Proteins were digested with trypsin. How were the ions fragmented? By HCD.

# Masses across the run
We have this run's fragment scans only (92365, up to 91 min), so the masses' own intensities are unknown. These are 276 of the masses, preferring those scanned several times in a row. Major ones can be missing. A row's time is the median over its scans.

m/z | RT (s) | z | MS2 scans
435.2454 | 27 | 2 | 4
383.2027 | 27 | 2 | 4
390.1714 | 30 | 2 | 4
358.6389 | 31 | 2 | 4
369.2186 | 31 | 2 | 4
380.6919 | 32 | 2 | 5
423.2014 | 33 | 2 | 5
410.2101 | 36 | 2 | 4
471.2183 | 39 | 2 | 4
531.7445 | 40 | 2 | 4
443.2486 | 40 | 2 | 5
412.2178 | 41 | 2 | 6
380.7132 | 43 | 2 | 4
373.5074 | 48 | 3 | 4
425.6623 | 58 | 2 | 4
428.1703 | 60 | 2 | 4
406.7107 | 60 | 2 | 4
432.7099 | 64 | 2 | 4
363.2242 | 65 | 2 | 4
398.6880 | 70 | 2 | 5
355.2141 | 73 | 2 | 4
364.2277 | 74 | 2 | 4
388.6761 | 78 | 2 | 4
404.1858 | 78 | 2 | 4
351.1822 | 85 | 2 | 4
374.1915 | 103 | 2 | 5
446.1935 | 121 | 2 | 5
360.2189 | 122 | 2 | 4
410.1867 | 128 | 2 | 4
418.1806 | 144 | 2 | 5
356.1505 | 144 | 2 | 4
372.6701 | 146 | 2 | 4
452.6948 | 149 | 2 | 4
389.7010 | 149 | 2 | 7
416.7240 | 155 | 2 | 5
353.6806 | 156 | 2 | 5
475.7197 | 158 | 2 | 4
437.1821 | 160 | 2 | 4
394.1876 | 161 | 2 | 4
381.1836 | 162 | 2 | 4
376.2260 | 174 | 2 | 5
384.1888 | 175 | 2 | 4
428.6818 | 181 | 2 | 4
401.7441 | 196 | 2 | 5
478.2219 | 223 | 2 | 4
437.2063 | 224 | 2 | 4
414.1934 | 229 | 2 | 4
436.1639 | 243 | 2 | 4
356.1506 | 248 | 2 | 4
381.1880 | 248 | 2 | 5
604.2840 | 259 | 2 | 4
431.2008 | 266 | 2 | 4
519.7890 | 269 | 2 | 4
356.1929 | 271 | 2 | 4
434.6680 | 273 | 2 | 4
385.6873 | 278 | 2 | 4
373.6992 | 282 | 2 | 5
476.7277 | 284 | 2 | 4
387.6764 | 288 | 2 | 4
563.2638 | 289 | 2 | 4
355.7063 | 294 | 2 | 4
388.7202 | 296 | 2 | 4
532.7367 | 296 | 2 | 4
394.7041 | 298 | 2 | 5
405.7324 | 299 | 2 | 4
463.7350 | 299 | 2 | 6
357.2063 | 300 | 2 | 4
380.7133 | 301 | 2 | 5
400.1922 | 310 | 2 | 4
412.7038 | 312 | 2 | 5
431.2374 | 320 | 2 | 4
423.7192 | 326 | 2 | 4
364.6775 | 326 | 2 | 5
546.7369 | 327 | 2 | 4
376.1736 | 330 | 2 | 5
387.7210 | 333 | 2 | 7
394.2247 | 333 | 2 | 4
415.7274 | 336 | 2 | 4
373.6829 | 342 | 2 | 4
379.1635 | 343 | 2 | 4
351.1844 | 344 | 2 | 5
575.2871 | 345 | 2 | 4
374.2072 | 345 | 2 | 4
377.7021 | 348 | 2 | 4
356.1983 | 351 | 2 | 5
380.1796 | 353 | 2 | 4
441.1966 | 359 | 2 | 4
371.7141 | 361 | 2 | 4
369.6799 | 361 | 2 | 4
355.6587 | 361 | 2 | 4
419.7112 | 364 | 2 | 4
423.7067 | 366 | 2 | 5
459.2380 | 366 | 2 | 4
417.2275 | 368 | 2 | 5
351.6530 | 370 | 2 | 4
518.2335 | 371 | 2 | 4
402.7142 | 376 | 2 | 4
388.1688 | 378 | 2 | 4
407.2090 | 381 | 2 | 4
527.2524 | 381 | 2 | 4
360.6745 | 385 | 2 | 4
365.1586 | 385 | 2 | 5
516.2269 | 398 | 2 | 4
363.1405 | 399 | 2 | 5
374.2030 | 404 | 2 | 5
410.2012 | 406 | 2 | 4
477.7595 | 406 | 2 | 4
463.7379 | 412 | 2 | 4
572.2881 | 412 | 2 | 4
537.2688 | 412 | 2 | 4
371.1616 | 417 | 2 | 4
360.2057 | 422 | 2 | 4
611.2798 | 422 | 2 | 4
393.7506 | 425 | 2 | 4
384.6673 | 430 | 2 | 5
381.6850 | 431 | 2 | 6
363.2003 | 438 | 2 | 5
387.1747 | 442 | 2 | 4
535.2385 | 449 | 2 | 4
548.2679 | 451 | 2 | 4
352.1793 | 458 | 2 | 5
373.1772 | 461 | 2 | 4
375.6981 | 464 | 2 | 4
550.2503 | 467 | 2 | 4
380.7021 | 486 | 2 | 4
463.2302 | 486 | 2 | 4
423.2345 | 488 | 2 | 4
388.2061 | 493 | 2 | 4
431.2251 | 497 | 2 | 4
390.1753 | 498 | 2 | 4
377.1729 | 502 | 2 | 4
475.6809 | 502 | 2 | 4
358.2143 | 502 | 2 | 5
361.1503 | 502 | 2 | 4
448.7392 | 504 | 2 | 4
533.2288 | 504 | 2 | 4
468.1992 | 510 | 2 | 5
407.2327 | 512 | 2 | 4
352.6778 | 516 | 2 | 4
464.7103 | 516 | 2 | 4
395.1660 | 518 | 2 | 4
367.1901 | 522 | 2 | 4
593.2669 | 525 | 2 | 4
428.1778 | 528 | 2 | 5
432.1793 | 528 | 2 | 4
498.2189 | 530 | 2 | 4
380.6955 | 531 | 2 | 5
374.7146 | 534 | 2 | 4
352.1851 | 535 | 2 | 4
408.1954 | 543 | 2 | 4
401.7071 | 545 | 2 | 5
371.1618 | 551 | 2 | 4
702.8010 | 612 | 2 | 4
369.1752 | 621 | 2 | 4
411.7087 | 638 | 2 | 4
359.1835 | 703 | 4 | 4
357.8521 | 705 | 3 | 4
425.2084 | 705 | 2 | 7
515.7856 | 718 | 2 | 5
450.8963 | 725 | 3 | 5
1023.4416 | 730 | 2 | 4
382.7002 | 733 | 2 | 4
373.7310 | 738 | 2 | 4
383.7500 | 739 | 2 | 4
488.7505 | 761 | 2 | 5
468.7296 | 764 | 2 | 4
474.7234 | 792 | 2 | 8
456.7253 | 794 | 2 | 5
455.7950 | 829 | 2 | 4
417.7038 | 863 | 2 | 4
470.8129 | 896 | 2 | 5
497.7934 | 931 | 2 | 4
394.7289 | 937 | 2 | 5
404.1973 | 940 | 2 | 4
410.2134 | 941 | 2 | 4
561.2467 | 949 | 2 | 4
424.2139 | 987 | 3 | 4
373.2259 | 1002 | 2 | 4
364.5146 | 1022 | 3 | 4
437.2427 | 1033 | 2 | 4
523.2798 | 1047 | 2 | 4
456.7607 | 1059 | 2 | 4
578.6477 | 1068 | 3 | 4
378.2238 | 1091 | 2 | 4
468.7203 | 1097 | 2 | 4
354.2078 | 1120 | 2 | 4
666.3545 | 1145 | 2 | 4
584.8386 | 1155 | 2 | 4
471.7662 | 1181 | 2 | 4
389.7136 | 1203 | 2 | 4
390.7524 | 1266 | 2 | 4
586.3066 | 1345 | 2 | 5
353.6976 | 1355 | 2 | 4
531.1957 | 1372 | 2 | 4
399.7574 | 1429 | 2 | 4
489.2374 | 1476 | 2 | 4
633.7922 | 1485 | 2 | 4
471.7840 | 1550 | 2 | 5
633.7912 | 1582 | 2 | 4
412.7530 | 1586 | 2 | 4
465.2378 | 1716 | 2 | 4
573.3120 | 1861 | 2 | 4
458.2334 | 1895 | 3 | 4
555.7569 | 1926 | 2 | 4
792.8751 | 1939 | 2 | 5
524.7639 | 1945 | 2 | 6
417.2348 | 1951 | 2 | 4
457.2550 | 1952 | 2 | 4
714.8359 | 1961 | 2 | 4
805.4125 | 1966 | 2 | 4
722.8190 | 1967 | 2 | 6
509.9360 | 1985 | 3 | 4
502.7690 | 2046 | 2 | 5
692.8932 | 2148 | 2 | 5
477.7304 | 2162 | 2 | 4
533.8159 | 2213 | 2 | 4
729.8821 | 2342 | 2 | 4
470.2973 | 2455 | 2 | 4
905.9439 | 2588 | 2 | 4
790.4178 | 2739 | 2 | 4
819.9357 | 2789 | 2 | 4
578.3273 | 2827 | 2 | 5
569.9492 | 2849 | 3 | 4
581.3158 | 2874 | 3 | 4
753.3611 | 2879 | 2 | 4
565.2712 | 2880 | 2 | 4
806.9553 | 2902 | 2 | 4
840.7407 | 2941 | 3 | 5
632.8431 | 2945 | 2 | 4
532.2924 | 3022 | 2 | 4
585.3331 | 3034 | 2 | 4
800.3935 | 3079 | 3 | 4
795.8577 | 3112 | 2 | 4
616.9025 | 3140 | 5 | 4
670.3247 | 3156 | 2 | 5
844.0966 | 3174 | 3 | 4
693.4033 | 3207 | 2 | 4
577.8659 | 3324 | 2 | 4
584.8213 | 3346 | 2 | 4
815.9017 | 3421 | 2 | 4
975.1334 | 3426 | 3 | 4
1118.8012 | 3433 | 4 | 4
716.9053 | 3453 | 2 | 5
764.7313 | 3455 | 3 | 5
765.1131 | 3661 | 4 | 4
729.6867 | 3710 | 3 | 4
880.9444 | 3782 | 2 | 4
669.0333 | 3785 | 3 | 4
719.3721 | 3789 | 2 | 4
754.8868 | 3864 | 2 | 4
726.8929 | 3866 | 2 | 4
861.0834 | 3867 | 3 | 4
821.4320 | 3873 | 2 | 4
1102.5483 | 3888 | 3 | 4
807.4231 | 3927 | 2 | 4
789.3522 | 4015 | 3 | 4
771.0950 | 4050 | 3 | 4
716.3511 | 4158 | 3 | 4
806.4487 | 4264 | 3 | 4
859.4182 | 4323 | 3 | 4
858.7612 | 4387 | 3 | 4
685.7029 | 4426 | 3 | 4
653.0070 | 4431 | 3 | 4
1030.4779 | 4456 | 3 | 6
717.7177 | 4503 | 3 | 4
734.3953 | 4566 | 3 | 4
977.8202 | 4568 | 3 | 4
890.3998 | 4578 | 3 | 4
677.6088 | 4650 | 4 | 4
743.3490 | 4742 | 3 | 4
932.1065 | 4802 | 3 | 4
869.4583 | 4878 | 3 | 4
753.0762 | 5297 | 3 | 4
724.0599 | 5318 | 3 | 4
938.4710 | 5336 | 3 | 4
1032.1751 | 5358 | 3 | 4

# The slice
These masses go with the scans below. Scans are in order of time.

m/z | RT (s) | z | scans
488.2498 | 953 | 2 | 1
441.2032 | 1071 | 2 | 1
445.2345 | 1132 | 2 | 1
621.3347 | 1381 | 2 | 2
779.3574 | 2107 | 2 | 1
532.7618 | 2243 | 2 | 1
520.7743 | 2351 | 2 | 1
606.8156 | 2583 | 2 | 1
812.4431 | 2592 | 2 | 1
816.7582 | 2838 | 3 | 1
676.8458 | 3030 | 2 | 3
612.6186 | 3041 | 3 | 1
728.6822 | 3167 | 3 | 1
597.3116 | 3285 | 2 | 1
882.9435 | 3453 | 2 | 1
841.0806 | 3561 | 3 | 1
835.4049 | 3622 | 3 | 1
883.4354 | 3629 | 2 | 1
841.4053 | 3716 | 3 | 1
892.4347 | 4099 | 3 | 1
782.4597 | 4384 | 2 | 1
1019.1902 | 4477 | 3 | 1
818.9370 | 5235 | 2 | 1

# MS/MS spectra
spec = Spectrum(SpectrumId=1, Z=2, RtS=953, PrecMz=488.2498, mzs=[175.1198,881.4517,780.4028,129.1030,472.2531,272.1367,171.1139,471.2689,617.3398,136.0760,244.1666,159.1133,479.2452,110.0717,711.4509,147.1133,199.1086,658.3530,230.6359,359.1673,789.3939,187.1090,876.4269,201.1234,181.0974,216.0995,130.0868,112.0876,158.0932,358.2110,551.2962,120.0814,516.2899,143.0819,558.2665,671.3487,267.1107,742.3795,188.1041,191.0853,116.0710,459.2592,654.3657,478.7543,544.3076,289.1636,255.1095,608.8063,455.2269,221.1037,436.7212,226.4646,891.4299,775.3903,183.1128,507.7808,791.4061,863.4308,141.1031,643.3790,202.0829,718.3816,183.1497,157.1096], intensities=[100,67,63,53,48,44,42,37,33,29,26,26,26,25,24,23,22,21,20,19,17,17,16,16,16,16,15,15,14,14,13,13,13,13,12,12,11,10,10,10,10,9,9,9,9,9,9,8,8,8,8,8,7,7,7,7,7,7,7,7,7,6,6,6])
Leading candidate: VSMNSVNPK - secure
Peaks accounted for: {"y1": 147.1133, "y2": 244.1666, "y3": 358.2110, "y5": 544.3076, "y6": 658.3530, "y7": 789.3939, "y8": 876.4269, "b2": 187.1090, "y1-H2O": 129.1030, "y1-NH3": 130.0868, "a2": 159.1133, "precursor-H2O²⁺": 479.2452}

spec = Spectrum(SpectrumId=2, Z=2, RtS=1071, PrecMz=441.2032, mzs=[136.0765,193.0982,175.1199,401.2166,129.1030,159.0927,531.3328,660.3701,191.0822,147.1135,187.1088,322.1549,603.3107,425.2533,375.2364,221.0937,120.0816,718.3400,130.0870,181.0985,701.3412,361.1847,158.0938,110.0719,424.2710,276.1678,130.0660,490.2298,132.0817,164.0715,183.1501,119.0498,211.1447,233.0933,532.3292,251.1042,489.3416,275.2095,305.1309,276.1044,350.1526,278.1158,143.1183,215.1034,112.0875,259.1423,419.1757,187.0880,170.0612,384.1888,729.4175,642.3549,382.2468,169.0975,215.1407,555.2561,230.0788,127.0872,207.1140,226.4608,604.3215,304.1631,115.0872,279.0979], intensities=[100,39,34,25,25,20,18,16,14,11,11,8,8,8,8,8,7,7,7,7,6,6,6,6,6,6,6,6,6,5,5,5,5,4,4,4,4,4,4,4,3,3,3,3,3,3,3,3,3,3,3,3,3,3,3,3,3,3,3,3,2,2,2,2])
Leading candidate: YDIEGER - secure
Peaks accounted for: {"y1": 175.1199, "y2": 304.1631, "y3": 361.1847, "y4": 490.2298, "y5": 603.3107, "y6": 718.3400, "b2": 279.0979, "y1-NH3": 158.0938, "a2": 251.1042, "immonium R-NH3": 112.0875, "immonium Y": 136.0765}

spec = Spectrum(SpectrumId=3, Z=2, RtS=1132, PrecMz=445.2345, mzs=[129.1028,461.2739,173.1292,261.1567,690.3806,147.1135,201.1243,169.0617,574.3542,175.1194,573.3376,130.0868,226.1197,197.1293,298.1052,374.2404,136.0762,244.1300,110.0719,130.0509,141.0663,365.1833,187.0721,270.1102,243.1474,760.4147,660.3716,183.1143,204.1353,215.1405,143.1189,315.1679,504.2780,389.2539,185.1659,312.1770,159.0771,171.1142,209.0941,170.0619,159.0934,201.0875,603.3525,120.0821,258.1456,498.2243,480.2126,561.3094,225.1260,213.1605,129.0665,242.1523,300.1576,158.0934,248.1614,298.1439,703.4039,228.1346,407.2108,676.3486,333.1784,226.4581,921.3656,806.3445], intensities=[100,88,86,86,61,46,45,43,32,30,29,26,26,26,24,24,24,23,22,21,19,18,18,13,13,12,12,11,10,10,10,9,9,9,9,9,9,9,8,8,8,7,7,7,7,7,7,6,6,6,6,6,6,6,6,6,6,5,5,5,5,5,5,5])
Leading candidate: EGELSINK - secure
Peaks accounted for: {"y1": 147.1135, "y2": 261.1567, "y3": 374.2404, "y4": 461.2739, "y5": 574.3542, "y6": 703.4039, "y7": 760.4147, "b2": 187.0721, "y1-H2O": 129.1028, "y1-NH3": 130.0868, "y2-H2O": 243.1474, "y2-NH3": 244.1300, "b2-H2O": 169.0617, "b3-H2O": 298.1052, "b5-H2O": 498.2243, "a2": 159.0771, "internal GEL": 300.1576, "internal SIN": 315.1679}

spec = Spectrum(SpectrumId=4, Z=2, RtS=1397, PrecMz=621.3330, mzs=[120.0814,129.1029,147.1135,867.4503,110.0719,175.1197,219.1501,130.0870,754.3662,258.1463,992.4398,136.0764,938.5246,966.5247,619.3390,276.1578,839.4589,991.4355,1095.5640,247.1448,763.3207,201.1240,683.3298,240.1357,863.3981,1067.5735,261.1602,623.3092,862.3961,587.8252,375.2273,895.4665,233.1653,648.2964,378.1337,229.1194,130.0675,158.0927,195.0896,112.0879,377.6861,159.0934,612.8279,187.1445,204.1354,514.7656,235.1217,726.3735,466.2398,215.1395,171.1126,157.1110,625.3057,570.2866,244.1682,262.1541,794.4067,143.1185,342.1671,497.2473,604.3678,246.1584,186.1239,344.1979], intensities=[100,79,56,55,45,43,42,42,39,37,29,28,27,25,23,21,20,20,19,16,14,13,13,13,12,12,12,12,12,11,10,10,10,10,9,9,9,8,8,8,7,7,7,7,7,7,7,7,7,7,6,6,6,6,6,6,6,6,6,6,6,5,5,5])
Leading candidate: RPENWALVEK - secure
Peaks accounted for: {"y1": 147.1135, "y2": 276.1578, "y3": 375.2273, "b4": 497.2473, "b5": 683.3298, "b5²⁺": 342.1671, "b6": 754.3662, "b6²⁺": 377.6861, "b7": 867.4503, "b8": 966.5247, "b9": 1095.5640, "y1-H2O": 129.1029, "y1-NH3": 130.0870, "y2-H2O": 258.1463, "y9-H2O": 1067.5735, "a6": 726.3735, "a7": 839.4589, "a8": 938.5246, "precursor-NH3²⁺": 612.8279, "immonium R-NH3": 112.0879, "immonium W": 159.0934}

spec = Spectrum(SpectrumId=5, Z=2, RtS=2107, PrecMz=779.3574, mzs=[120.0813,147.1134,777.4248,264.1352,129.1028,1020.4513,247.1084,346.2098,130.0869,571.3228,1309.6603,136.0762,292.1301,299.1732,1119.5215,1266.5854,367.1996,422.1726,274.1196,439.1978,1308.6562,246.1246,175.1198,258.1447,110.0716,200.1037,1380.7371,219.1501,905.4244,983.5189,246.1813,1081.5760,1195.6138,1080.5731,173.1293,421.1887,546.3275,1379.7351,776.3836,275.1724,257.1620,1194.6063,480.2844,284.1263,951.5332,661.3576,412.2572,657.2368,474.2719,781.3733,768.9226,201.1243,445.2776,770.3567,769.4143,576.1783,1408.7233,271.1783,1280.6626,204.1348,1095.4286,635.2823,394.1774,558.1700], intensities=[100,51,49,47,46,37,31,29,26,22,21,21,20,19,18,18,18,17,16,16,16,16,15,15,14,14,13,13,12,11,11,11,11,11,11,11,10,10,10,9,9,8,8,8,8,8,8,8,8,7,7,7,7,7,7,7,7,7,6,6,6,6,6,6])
Leading candidate: QYFVDEDDTVAQK - secure
Peaks accounted for: {"y1": 147.1134, "y2": 275.1724, "y3": 346.2098, "y4": 445.2776, "y5": 546.3275, "y6": 661.3576, "y7": 776.3836, "y8": 905.4244, "y9": 1020.4513, "y10": 1119.5215, "y11": 1266.5854, "b2": 292.1301, "b3": 439.1978, "y1-H2O": 129.1028, "y1-NH3": 130.0869, "y2-H2O": 257.1620, "y2-NH3": 258.1447, "b2-H2O": 274.1196, "b3-H2O": 421.1887, "b3-NH3": 422.1726, "b5-H2O": 635.2823, "b9-H2O": 1095.4286, "a2": 264.1352, "precursor-H2O²⁺": 770.3567, "internal TV-CO": 173.1293, "internal AQ": 200.1037, "internal TV": 201.1243, "internal VAQ": 299.1732, "immonium F": 120.0813, "immonium Y": 136.0762}

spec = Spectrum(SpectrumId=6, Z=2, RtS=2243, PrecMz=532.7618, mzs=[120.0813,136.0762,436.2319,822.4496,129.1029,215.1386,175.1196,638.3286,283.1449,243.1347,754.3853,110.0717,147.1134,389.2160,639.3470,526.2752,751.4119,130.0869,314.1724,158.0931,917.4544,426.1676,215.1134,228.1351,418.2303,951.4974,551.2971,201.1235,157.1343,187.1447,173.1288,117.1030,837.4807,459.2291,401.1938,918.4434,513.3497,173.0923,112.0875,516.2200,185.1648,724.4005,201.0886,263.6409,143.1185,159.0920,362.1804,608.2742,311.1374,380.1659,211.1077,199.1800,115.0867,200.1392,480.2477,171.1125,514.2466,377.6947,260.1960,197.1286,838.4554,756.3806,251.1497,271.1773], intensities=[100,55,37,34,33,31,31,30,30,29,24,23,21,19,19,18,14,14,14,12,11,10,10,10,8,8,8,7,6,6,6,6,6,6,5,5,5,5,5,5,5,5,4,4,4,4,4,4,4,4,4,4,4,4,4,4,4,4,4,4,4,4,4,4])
Leading candidate: FYDLHGGGAK - secure
Peaks accounted for: {"y1": 147.1134, "y5": 389.2160, "y6": 526.2752, "y6²⁺": 263.6409, "y8": 754.3853, "y8²⁺": 377.6947, "y9": 917.4544, "y9²⁺": 459.2291, "b2": 311.1374, "b3": 426.1676, "y1-H2O": 129.1029, "y1-NH3": 130.0869, "y2-H2O": 200.1392, "y2-NH3": 201.1235, "a2": 283.1449, "internal LH": 251.1497, "immonium H": 110.0717, "immonium F": 120.0813, "immonium Y": 136.0762}

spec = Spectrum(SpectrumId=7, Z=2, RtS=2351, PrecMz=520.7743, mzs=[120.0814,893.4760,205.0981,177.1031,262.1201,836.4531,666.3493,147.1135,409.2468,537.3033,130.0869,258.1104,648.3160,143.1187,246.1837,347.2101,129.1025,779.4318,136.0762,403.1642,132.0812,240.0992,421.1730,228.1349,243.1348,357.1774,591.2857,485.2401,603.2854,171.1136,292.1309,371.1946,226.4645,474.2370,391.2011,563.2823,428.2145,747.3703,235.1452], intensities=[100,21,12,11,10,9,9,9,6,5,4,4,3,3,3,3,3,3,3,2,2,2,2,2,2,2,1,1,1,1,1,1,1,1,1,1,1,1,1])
Leading candidate: FGGLEQYVK - secure
Peaks accounted for: {"y1": 147.1135, "y2": 246.1837, "y3": 409.2468, "y4": 537.3033, "y5": 666.3493, "y6": 779.4318, "y7": 836.4531, "y8": 893.4760, "b2": 205.0981, "b3": 262.1201, "y1-H2O": 129.1025, "y1-NH3": 130.0869, "a2": 177.1031, "internal GL-CO": 143.1187, "internal GL": 171.1136, "internal GGL": 228.1349, "internal EQ-H2O": 240.0992, "internal LE": 243.1348, "internal EQ": 258.1104, "internal QY": 292.1309, "internal GGLE": 357.1774, "internal LEQ": 371.1946, "internal QYV": 391.2011, "internal EQY-H2O": 403.1642, "internal EQY": 421.1730, "internal GLEQ": 428.2145, "immonium F": 120.0814, "immonium Y": 136.0762}

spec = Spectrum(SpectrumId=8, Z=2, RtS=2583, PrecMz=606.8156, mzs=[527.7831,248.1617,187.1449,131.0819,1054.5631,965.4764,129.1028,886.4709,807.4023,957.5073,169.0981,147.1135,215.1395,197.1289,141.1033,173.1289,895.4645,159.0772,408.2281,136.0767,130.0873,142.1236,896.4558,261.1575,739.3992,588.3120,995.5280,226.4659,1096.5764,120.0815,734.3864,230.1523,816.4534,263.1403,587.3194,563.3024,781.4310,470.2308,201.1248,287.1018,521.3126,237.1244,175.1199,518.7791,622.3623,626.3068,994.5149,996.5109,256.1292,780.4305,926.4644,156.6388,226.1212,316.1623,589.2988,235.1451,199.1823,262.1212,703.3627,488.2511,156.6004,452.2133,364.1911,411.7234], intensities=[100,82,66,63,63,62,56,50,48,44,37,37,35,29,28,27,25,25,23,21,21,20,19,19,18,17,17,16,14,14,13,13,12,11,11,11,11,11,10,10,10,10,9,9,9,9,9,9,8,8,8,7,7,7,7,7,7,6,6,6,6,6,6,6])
Leading candidate: SAPAFIQLDTK + a sodium ion in place of a proton (+21.982 Da) (site open) - probable
Peaks accounted for: {"y1": 147.1135, "y2": 248.1617, "y6": 739.3992, "y7": 886.4709, "y8": 957.5073, "y9": 1054.5631, "y9²⁺": 527.7831, "y10²⁺": 563.3024, "b2": 159.0772, "b3": 256.1292, "b6": 587.3194, "b9": 965.4764, "y1-H2O": 129.1028, "y1-NH3": 130.0873, "y2-H2O": 230.1523, "y9-H2O²⁺": 518.7791, "a2": 131.0819, "internal AP-CO": 141.1033, "internal AP": 169.0981, "immonium F": 120.0815}

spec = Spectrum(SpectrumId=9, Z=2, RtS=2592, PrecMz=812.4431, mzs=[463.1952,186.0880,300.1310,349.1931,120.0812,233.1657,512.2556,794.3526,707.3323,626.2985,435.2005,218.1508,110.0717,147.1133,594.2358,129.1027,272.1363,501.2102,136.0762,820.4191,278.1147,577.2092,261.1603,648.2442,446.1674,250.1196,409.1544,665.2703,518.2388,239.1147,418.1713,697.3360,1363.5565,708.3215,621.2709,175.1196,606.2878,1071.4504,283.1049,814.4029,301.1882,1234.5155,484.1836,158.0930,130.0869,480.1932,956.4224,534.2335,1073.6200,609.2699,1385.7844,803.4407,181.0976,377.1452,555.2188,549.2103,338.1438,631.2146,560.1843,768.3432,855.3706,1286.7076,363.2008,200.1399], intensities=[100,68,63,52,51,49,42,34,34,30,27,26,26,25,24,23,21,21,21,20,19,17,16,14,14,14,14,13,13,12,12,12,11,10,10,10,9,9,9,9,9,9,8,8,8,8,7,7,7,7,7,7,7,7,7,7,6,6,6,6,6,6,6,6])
Leading candidate: HTVNVNLVGVIDSTR - probable
Peaks accounted for: {"y1": 175.1196, "y3": 363.2008, "y12": 1286.7076, "y13": 1385.7844, "b2": 239.1147, "y1-NH3": 158.0930, "b4-NH3": 435.2005, "precursor-H2O²⁺": 803.4407, "immonium H": 110.0717}
Likely also present: FIEYDTSFSEEEK/2 at m/z 812.36, with y1 147.1133, b2 261.1603, y5 621.2709, y6 768.3432, y7 855.3706, y8 956.4224, y9 1071.4504, y10 1234.5155, y11 1363.5565

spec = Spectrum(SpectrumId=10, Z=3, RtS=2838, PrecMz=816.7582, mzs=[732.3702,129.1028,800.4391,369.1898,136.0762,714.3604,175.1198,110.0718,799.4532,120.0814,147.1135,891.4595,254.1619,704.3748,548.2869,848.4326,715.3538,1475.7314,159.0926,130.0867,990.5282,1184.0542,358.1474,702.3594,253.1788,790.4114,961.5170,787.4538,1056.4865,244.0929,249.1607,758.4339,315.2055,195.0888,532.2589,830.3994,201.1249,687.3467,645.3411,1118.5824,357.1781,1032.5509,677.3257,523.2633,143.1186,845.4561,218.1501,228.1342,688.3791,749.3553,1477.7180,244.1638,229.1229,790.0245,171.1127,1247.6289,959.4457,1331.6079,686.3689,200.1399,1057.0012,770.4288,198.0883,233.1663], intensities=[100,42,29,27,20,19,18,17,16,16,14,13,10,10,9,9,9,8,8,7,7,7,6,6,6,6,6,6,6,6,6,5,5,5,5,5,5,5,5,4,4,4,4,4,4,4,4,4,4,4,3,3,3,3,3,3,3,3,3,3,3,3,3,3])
Leading candidate: KLQAEQFKPMEQVTLEPFER - secure
Peaks accounted for: {"y1": 175.1198, "y4": 548.2869, "y5": 677.3257, "y6": 790.4114, "y7": 891.4595, "y8": 990.5282, "y9": 1118.5824, "y10": 1247.6289, "y12": 1475.7314, "b7": 845.4561, "immonium F": 120.0814}

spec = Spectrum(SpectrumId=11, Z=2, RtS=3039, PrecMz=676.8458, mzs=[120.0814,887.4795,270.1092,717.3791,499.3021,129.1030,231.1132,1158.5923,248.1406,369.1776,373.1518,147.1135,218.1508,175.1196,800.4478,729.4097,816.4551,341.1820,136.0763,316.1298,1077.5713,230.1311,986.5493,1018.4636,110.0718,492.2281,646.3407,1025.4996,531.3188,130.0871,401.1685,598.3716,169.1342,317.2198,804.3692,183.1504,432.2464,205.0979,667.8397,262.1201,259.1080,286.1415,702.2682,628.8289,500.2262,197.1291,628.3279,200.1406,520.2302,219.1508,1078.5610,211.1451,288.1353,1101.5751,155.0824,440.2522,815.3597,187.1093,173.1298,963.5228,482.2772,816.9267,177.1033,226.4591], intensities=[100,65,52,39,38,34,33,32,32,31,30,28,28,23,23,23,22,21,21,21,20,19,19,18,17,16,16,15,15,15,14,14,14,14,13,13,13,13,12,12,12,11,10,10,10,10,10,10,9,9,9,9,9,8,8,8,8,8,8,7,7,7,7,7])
Leading candidate: QFGGFVADVDVAK - secure
Peaks accounted for: {"y1": 147.1135, "y2": 218.1508, "y3": 317.2198, "y4": 432.2464, "y5": 531.3188, "y6": 646.3407, "y7": 717.3791, "y8": 816.4551, "y9": 963.5228, "y11": 1077.5713, "y1-H2O": 129.1030, "y1-NH3": 130.0871, "y2-H2O": 200.1406, "y6-H2O": 628.3279, "b2-NH3": 259.1080, "b3-NH3": 316.1298, "b4-NH3": 373.1518, "b8-H2O": 804.3692, "b10-H2O": 1018.4636, "a2": 248.1406, "precursor-H2O²⁺": 667.8397, "internal FGG": 262.1201, "internal VAD": 286.1415, "internal ADVD": 401.1685, "immonium F": 120.0814}

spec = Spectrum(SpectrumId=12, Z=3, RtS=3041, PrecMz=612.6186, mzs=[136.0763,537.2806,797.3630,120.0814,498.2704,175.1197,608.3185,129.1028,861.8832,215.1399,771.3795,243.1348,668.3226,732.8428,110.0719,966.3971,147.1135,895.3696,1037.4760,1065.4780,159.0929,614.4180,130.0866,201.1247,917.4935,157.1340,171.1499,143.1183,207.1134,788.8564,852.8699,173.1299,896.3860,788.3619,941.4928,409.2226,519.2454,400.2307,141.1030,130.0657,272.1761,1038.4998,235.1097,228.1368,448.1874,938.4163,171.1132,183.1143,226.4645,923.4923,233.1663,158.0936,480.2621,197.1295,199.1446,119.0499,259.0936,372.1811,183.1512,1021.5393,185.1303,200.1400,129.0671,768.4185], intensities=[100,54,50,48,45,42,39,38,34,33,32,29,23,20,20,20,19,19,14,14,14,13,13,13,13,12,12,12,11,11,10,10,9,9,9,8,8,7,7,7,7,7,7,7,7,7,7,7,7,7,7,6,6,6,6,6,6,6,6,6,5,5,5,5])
Leading candidate: IEEELGSDAVYAGASFR with a sodium ion in place of a proton (+21.982 Da); the site is not settled - probable
Peaks accounted for: {"y1": 175.1197, "y3": 409.2226, "y4": 480.2621, "y5": 537.2806, "y6": 608.3185, "y7": 771.3795, "y9": 941.4928, "y13²⁺": 668.3226, "y14²⁺": 732.8428, "y15²⁺": 797.3630, "y16²⁺": 861.8832, "b2": 243.1348, "b3": 372.1811, "b8": 895.3696, "b9": 966.3971, "b10": 1065.4780, "y1-NH3": 158.0936, "y15-H2O²⁺": 788.3619, "y15-NH3²⁺": 788.8564, "y16-H2O²⁺": 852.8699, "a2": 215.1399, "a9": 938.4163, "a10": 1037.4760, "internal AG": 129.0671, "internal LG-CO": 143.1183, "internal LG": 171.1132, "internal YA-CO": 207.1134, "internal YA": 235.1097, "internal EE": 259.0936, "immonium F": 120.0814, "immonium Y": 136.0763}

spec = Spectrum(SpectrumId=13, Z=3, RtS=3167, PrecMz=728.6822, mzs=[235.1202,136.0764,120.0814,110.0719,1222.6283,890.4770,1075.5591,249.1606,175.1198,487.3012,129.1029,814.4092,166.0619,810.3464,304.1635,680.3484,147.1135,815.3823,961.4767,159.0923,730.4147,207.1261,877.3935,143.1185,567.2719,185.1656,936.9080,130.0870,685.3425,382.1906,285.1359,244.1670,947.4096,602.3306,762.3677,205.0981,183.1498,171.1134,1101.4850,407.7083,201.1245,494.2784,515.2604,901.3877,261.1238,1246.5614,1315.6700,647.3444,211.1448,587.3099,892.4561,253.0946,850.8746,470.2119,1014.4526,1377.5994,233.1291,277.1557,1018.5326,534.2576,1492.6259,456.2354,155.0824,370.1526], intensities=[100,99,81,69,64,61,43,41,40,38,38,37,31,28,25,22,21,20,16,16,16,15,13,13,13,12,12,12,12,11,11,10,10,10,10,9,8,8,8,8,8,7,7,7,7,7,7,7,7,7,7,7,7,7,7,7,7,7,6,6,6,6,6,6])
Leading candidate: YIDSNFEGPSLFPDDPSKR - probable
Peaks accounted for: {"y1": 175.1198, "y4": 487.3012, "y5": 602.3306, "y7": 814.4092, "y7²⁺": 407.7083, "y8": 961.4767, "y12": 1315.6700, "b2": 277.1557, "a2": 249.1606, "immonium F": 120.0814, "immonium Y": 136.0764}

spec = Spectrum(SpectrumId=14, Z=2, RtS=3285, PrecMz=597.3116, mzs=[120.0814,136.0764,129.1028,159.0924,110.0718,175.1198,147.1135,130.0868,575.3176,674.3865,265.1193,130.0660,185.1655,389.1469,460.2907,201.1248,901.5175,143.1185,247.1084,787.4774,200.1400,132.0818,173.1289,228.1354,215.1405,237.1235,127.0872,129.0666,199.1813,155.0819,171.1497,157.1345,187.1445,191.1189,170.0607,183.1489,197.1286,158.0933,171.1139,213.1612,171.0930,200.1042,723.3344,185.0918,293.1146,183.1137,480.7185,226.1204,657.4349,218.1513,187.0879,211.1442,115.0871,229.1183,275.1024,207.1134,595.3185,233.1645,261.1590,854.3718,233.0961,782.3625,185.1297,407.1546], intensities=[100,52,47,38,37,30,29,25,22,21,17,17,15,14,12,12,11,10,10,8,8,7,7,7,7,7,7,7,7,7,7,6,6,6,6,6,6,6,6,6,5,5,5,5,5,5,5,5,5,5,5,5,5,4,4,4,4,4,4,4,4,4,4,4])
Leading candidate: EYNLVDALTR - secure
Peaks accounted for: {"y1": 175.1198, "y4": 460.2907, "y5": 575.3176, "y6": 674.3865, "y7": 787.4774, "y8": 901.5175, "b2": 293.1146, "b3": 407.1546, "y1-NH3": 158.0933, "b2-H2O": 275.1024, "b3-H2O": 389.1469, "a2": 265.1193, "immonium Y": 136.0764}

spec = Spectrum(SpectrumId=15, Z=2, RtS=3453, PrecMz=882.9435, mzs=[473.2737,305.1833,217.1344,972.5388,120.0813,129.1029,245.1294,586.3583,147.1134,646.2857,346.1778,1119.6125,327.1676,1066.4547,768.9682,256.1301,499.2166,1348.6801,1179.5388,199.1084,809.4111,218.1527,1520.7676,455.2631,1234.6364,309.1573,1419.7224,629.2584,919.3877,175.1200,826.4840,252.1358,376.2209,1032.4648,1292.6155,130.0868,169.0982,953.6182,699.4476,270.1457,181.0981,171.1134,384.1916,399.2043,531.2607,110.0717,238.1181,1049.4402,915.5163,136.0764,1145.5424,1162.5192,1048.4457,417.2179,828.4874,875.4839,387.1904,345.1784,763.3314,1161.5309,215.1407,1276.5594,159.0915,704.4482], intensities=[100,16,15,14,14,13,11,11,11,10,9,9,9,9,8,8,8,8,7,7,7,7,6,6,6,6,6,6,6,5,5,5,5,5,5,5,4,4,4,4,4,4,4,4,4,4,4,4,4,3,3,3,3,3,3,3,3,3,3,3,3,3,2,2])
Leading candidate: FPTANDFGSEIIPASAK - secure
Peaks accounted for: {"y1": 147.1134, "y2": 218.1527, "y3": 305.1833, "y4": 376.2209, "y5": 473.2737, "y6": 586.3583, "y7": 699.4476, "y8": 828.4874, "y9": 915.5163, "y10": 972.5388, "y11": 1119.6125, "y12": 1234.6364, "y13": 1348.6801, "y14": 1419.7224, "y15": 1520.7676, "y16²⁺": 809.4111, "b2": 245.1294, "b3": 346.1778, "b4": 417.2179, "b5": 531.2607, "b6": 646.2857, "b10": 1066.4547, "b11": 1179.5388, "b12": 1292.6155, "y1-H2O": 129.1029, "y1-NH3": 130.0868, "y5-H2O": 455.2631, "b4-H2O": 399.2043, "b6-NH3": 629.2584, "b10-H2O": 1048.4457, "b11-H2O": 1161.5309, "b11-NH3": 1162.5192, "a2": 217.1344, "internal PA": 169.0982, "internal PT-CO": 171.1134, "internal PT-H2O": 181.0981, "internal PT": 199.1084, "internal PAS-H2O": 238.1181, "internal PTA-H2O": 252.1358, "internal PAS": 256.1301, "internal PTA": 270.1457, "internal PASA": 327.1676, "internal PTAN": 384.1916, "internal GSEI": 387.1904, "internal PTAND": 499.2166, "immonium F": 120.0813, "b10-H2O iso1": 1049.4402}

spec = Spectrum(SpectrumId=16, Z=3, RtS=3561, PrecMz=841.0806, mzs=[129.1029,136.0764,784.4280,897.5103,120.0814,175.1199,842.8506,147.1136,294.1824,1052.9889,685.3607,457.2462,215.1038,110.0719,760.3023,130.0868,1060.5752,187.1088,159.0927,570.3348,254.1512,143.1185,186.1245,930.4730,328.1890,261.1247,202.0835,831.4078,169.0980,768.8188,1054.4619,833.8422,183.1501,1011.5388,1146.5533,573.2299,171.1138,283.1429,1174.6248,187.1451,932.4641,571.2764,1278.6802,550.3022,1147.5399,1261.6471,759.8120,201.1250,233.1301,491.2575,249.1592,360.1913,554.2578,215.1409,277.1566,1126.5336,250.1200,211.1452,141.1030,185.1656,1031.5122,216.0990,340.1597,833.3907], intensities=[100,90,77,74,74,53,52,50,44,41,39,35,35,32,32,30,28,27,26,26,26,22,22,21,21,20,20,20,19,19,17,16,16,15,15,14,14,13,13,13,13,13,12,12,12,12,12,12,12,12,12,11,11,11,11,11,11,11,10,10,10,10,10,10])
Leading candidate: VDGNGKPYVTDNSNYIVDLYFK - secure
Peaks accounted for: {"y1": 147.1136, "y2": 294.1824, "y3": 457.2462, "y4": 570.3348, "y5": 685.3607, "y6": 784.4280, "y7": 897.5103, "y8": 1060.5752, "y9": 1174.6248, "y10": 1261.6471, "b2": 215.1038, "b8": 831.4078, "b9": 930.4730, "b10": 1031.5122, "b11": 1146.5533, "y1-H2O": 129.1029, "y1-NH3": 130.0868, "y2-NH3": 277.1566, "b6-NH3": 554.2578, "a2": 187.1088, "internal GK": 186.1245, "internal VT": 201.1250, "internal NS": 202.0835, "internal PY-CO": 233.1301, "internal PY": 261.1247, "internal IVD": 328.1890, "internal PYV": 360.1913, "immonium F": 120.0814, "immonium Y": 136.0764}

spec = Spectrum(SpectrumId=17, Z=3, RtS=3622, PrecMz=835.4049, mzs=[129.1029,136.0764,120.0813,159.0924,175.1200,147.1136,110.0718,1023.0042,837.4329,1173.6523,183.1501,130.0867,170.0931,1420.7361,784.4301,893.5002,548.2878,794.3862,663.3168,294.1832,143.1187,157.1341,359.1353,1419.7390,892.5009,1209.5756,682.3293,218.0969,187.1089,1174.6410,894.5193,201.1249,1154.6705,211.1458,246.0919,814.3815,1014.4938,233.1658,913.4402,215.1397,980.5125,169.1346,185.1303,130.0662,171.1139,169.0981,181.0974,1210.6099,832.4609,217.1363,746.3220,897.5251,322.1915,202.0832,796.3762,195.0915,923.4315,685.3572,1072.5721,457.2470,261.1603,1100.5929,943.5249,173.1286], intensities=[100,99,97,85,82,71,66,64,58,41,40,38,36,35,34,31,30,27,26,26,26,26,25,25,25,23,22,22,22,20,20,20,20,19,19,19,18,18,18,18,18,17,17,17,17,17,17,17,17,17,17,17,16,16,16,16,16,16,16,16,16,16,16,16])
Leading candidate: VDGN(-17.03)GKPYVTDNSNYIVDLYFK - outside chance
Peaks accounted for: {"y1": 147.1136, "y2": 294.1832, "y3": 457.2470, "y5": 685.3572, "y6": 784.4301, "y7": 897.5251, "y13²⁺": 796.3762, "b8": 814.3815, "b9": 913.4402, "b10": 1014.4938, "y1-H2O": 129.1029, "y1-NH3": 130.0867, "a2": 187.1089, "immonium F": 120.0813, "immonium Y": 136.0764}

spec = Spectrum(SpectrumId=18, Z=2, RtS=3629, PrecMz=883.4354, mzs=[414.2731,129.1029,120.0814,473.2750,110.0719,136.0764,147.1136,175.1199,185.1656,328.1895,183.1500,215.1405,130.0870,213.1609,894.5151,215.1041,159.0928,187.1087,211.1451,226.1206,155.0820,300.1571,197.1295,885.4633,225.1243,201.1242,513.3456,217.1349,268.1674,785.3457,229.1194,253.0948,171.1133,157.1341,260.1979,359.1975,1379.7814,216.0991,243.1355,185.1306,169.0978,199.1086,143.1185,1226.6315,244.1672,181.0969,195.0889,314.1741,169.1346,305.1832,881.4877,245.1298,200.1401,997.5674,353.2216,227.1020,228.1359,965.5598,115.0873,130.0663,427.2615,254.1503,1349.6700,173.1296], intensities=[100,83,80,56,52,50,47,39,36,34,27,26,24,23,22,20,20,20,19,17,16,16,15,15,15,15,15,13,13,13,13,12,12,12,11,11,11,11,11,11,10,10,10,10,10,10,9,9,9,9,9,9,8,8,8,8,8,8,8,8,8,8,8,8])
Compared with scan 15, this peptide measures about 0.98 Da heavier. Shared peaks include that scan's b2, y1, y3 and y5. Shifted by that mass: scan 15's y13 to 1349.6700.
Leading candidate: FPTAN(+0.98)DFGSEIIPASAK - uncertain
Peaks accounted for: {"y1": 147.1136, "y3": 305.1832, "y5": 473.2750, "y13": 1349.6700, "b2": 245.1298, "y1-H2O": 129.1029, "y1-NH3": 130.0870, "y2-H2O": 200.1401, "y2-NH3": 201.1242, "y4-NH3": 359.1975, "a2": 217.1349, "immonium F": 120.0814}

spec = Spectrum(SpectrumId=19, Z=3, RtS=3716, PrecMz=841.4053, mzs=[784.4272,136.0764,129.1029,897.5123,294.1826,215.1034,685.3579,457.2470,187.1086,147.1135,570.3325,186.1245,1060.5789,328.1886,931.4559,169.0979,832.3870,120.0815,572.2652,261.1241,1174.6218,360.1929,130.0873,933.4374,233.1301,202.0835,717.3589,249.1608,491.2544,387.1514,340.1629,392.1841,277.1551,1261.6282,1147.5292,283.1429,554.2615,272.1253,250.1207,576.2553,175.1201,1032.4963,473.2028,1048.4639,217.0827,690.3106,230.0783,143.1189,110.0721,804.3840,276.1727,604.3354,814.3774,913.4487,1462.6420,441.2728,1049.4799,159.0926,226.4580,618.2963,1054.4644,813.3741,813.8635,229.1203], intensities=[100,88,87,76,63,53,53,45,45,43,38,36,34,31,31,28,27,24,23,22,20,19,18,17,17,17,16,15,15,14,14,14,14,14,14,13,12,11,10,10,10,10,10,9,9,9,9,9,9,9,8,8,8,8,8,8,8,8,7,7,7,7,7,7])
Compared with scan 16, the neutral mass is about 0.97 Da heavier. Shared peaks include scan 16's y2, y3, y4, y5, y6, y7, y8 and y9. Moved by the same mass: scan 16's b8 to 832.3870, b9 to 931.4559, b10 to 1032.4963, b11 to 1147.5292.
Leading candidate: VDGN(+0.98)GKPYVTDNSNYIVDLYFK - secure
Peaks accounted for: {"y1": 147.1135, "y2": 294.1826, "y3": 457.2470, "y4": 570.3325, "y5": 685.3579, "y6": 784.4272, "y7": 897.5123, "y8": 1060.5789, "y9": 1174.6218, "b2": 215.1034, "b3": 272.1253, "b4": 387.1514, "b6": 572.2652, "b8": 832.3870, "b9": 931.4559, "b10": 1032.4963, "b11": 1147.5292, "b14": 1462.6420, "y1-H2O": 129.1029, "y1-NH3": 130.0873, "y2-H2O": 276.1727, "y2-NH3": 277.1551, "b6-H2O": 554.2615, "b8-H2O": 814.3774, "b9-H2O": 913.4487, "a2": 187.1086, "internal GK": 186.1245, "internal NS": 202.0835, "internal TD": 217.0827, "internal DL": 229.1203, "internal DN": 230.0783, "internal PY-CO": 233.1301, "internal PY": 261.1241, "internal IVD": 328.1886, "internal PYV": 360.1929, "internal DLY": 392.1841, "internal IVDL": 441.2728, "internal YIVD": 491.2544, "internal PYVTDN": 690.3106, "immonium F": 120.0815, "immonium Y": 136.0764}

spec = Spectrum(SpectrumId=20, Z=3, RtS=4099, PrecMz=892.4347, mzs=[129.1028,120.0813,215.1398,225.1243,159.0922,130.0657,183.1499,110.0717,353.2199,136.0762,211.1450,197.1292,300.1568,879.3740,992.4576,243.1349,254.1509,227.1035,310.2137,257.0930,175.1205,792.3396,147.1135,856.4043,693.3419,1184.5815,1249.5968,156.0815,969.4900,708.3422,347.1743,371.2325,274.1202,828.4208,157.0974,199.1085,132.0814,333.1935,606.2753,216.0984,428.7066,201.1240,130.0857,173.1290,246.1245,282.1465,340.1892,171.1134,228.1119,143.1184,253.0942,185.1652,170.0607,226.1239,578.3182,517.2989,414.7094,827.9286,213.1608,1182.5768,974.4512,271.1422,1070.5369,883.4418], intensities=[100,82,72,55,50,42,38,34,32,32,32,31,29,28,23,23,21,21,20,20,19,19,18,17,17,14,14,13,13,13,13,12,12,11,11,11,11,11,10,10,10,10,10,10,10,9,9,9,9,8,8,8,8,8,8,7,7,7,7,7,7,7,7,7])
Leading candidate: GVNPDEAVAFGAAVQGSILSGEGGDETK - probable
Peaks accounted for: {"y1": 147.1135, "y6": 606.2753, "y8": 792.3396, "y9": 879.3740, "y10": 992.4576, "y13": 1249.5968, "b2": 157.0974, "b3": 271.1422, "y1-NH3": 130.0857, "y10-H2O": 974.4512, "a2": 129.1028, "internal EAV-H2O": 282.1465, "internal EAV": 300.1568, "internal AFGA": 347.1743, "internal GSIL": 371.2325, "immonium F": 120.0813}

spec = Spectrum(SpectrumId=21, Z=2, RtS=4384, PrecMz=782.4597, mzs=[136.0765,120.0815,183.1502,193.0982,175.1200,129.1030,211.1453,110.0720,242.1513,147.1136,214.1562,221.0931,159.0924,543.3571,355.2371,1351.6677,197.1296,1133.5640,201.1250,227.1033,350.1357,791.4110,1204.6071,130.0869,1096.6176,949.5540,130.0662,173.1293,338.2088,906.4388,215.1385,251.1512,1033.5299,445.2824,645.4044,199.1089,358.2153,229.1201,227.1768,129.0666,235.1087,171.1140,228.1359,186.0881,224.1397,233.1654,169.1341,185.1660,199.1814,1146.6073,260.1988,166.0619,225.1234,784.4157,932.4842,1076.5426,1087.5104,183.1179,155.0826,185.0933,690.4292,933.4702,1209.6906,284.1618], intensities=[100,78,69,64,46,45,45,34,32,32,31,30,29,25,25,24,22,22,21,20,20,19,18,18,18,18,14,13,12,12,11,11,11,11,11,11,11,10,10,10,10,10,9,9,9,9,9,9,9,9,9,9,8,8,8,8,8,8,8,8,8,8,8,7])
Leading candidate: QLLLFSATFPVTVK - secure
Peaks accounted for: {"y1": 147.1136, "y5": 543.3571, "y6": 690.4292, "y9": 949.5540, "y10": 1096.6176, "y11": 1209.6906, "b2": 242.1513, "b3": 355.2371, "y1-H2O": 129.1030, "y1-NH3": 130.0869, "b2-H2O": 224.1397, "b2-NH3": 225.1234, "b3-NH3": 338.2088, "a2": 214.1562, "immonium F": 120.0815}

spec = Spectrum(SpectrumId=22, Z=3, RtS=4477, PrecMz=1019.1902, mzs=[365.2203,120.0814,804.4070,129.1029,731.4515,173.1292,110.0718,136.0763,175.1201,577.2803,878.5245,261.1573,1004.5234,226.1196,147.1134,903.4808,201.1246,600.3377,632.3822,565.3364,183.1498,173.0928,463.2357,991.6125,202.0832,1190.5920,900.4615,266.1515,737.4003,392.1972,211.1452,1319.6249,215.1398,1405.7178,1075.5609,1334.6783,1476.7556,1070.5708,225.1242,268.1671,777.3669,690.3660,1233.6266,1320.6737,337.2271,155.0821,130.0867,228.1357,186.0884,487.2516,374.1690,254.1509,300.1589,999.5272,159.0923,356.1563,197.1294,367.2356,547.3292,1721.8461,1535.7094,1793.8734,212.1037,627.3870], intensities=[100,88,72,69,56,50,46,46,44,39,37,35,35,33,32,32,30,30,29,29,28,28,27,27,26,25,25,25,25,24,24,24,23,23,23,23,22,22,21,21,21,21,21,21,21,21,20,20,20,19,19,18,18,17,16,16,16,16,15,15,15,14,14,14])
Leading candidate: TVPPAVPGIVFLSGGQSEEDATVNLNAMNK - probable
Peaks accounted for: {"y1": 147.1134, "y2": 261.1573, "y3": 392.1972, "y4": 463.2357, "y5": 577.2803, "y6": 690.3660, "y7": 804.4070, "y8": 903.4808, "y9": 1004.5234, "y10": 1075.5609, "y11": 1190.5920, "y12": 1319.6249, "y14": 1535.7094, "b2": 201.1246, "b6": 565.3364, "y1-H2O": 129.1029, "y1-NH3": 130.0867, "b6-H2O": 547.3292, "a2": 173.1292, "internal SGG": 202.0832, "internal VPG": 254.1509, "internal PPA": 266.1515, "internal PAV": 268.1671, "internal VPPA": 365.2203, "internal VPGI": 367.2356, "internal PGIVFL": 627.3870, "immonium F": 120.0814}

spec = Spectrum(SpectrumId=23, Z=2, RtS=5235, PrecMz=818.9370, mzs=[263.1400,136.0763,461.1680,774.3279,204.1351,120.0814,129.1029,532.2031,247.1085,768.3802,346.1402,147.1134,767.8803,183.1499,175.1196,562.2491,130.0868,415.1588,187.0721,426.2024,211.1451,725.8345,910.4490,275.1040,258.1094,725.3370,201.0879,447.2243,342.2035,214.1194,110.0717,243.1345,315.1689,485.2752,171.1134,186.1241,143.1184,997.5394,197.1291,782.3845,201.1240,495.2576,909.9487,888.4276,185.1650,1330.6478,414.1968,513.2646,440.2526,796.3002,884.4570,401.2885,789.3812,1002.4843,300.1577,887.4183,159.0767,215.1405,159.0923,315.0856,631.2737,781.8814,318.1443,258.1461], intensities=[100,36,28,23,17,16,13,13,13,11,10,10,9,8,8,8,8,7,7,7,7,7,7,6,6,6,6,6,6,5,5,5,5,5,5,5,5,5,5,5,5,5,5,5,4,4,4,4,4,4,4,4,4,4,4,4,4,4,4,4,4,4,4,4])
Leading candidate: EAVNVSLGNLLTYPF - probable
Peaks accounted for: {"y2": 263.1400, "y3": 426.2024, "b2": 201.0879, "b3": 300.1577, "b4": 414.1968, "b5": 513.2646, "b9": 884.4570, "b10": 997.5394, "b5-H2O": 495.2576, "a5": 485.2752, "internal SLG": 258.1461, "immonium F": 120.0814, "immonium Y": 136.0763}

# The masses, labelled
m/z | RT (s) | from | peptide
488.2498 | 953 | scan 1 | VSMNSVNPK
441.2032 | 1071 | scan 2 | YDIEGER
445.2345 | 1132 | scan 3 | EGELSINK
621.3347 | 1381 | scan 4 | RPENWALVEK
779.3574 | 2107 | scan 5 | QYFVDEDDTVAQK
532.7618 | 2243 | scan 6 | FYDLHGGGAK
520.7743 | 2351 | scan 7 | FGGLEQYVK
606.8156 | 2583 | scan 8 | SAPAFIQLDTK with a sodium ion in place of a proton (+21.982 Da); the site is not settled
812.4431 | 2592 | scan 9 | HTVNVNLVGVIDSTR
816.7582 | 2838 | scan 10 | KLQAEQFKPMEQVTLEPFER
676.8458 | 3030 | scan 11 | QFGGFVADVDVAK
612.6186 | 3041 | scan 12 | IEEELGSDAVYAGASFR, carrying a sodium ion in place of a proton (+21.982 Da) at an undetermined site
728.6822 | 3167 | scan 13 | YIDSNFEGPSLFPDDPSKR
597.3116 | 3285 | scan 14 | EYNLVDALTR
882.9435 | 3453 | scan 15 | FPTANDFGSEIIPASAK
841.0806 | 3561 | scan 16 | VDGNGKPYVTDNSNYIVDLYFK
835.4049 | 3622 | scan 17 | VDGN(-17.03)GKPYVTDNSNYIVDLYFK (only a guess)
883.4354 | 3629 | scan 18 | FPTAN(+0.98)DFGSEIIPASAK (uncertain)
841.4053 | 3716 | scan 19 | VDGN(+0.98)GKPYVTDNSNYIVDLYFK
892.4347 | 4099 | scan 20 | GVNPDEAVAFGAAVQGSILSGEGGDETK
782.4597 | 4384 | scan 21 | QLLLFSATFPVTVK
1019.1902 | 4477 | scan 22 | TVPPAVPGIVFLSGGQSEEDATVNLNAMNK
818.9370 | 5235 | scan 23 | EAVNVSLGNLLTYPF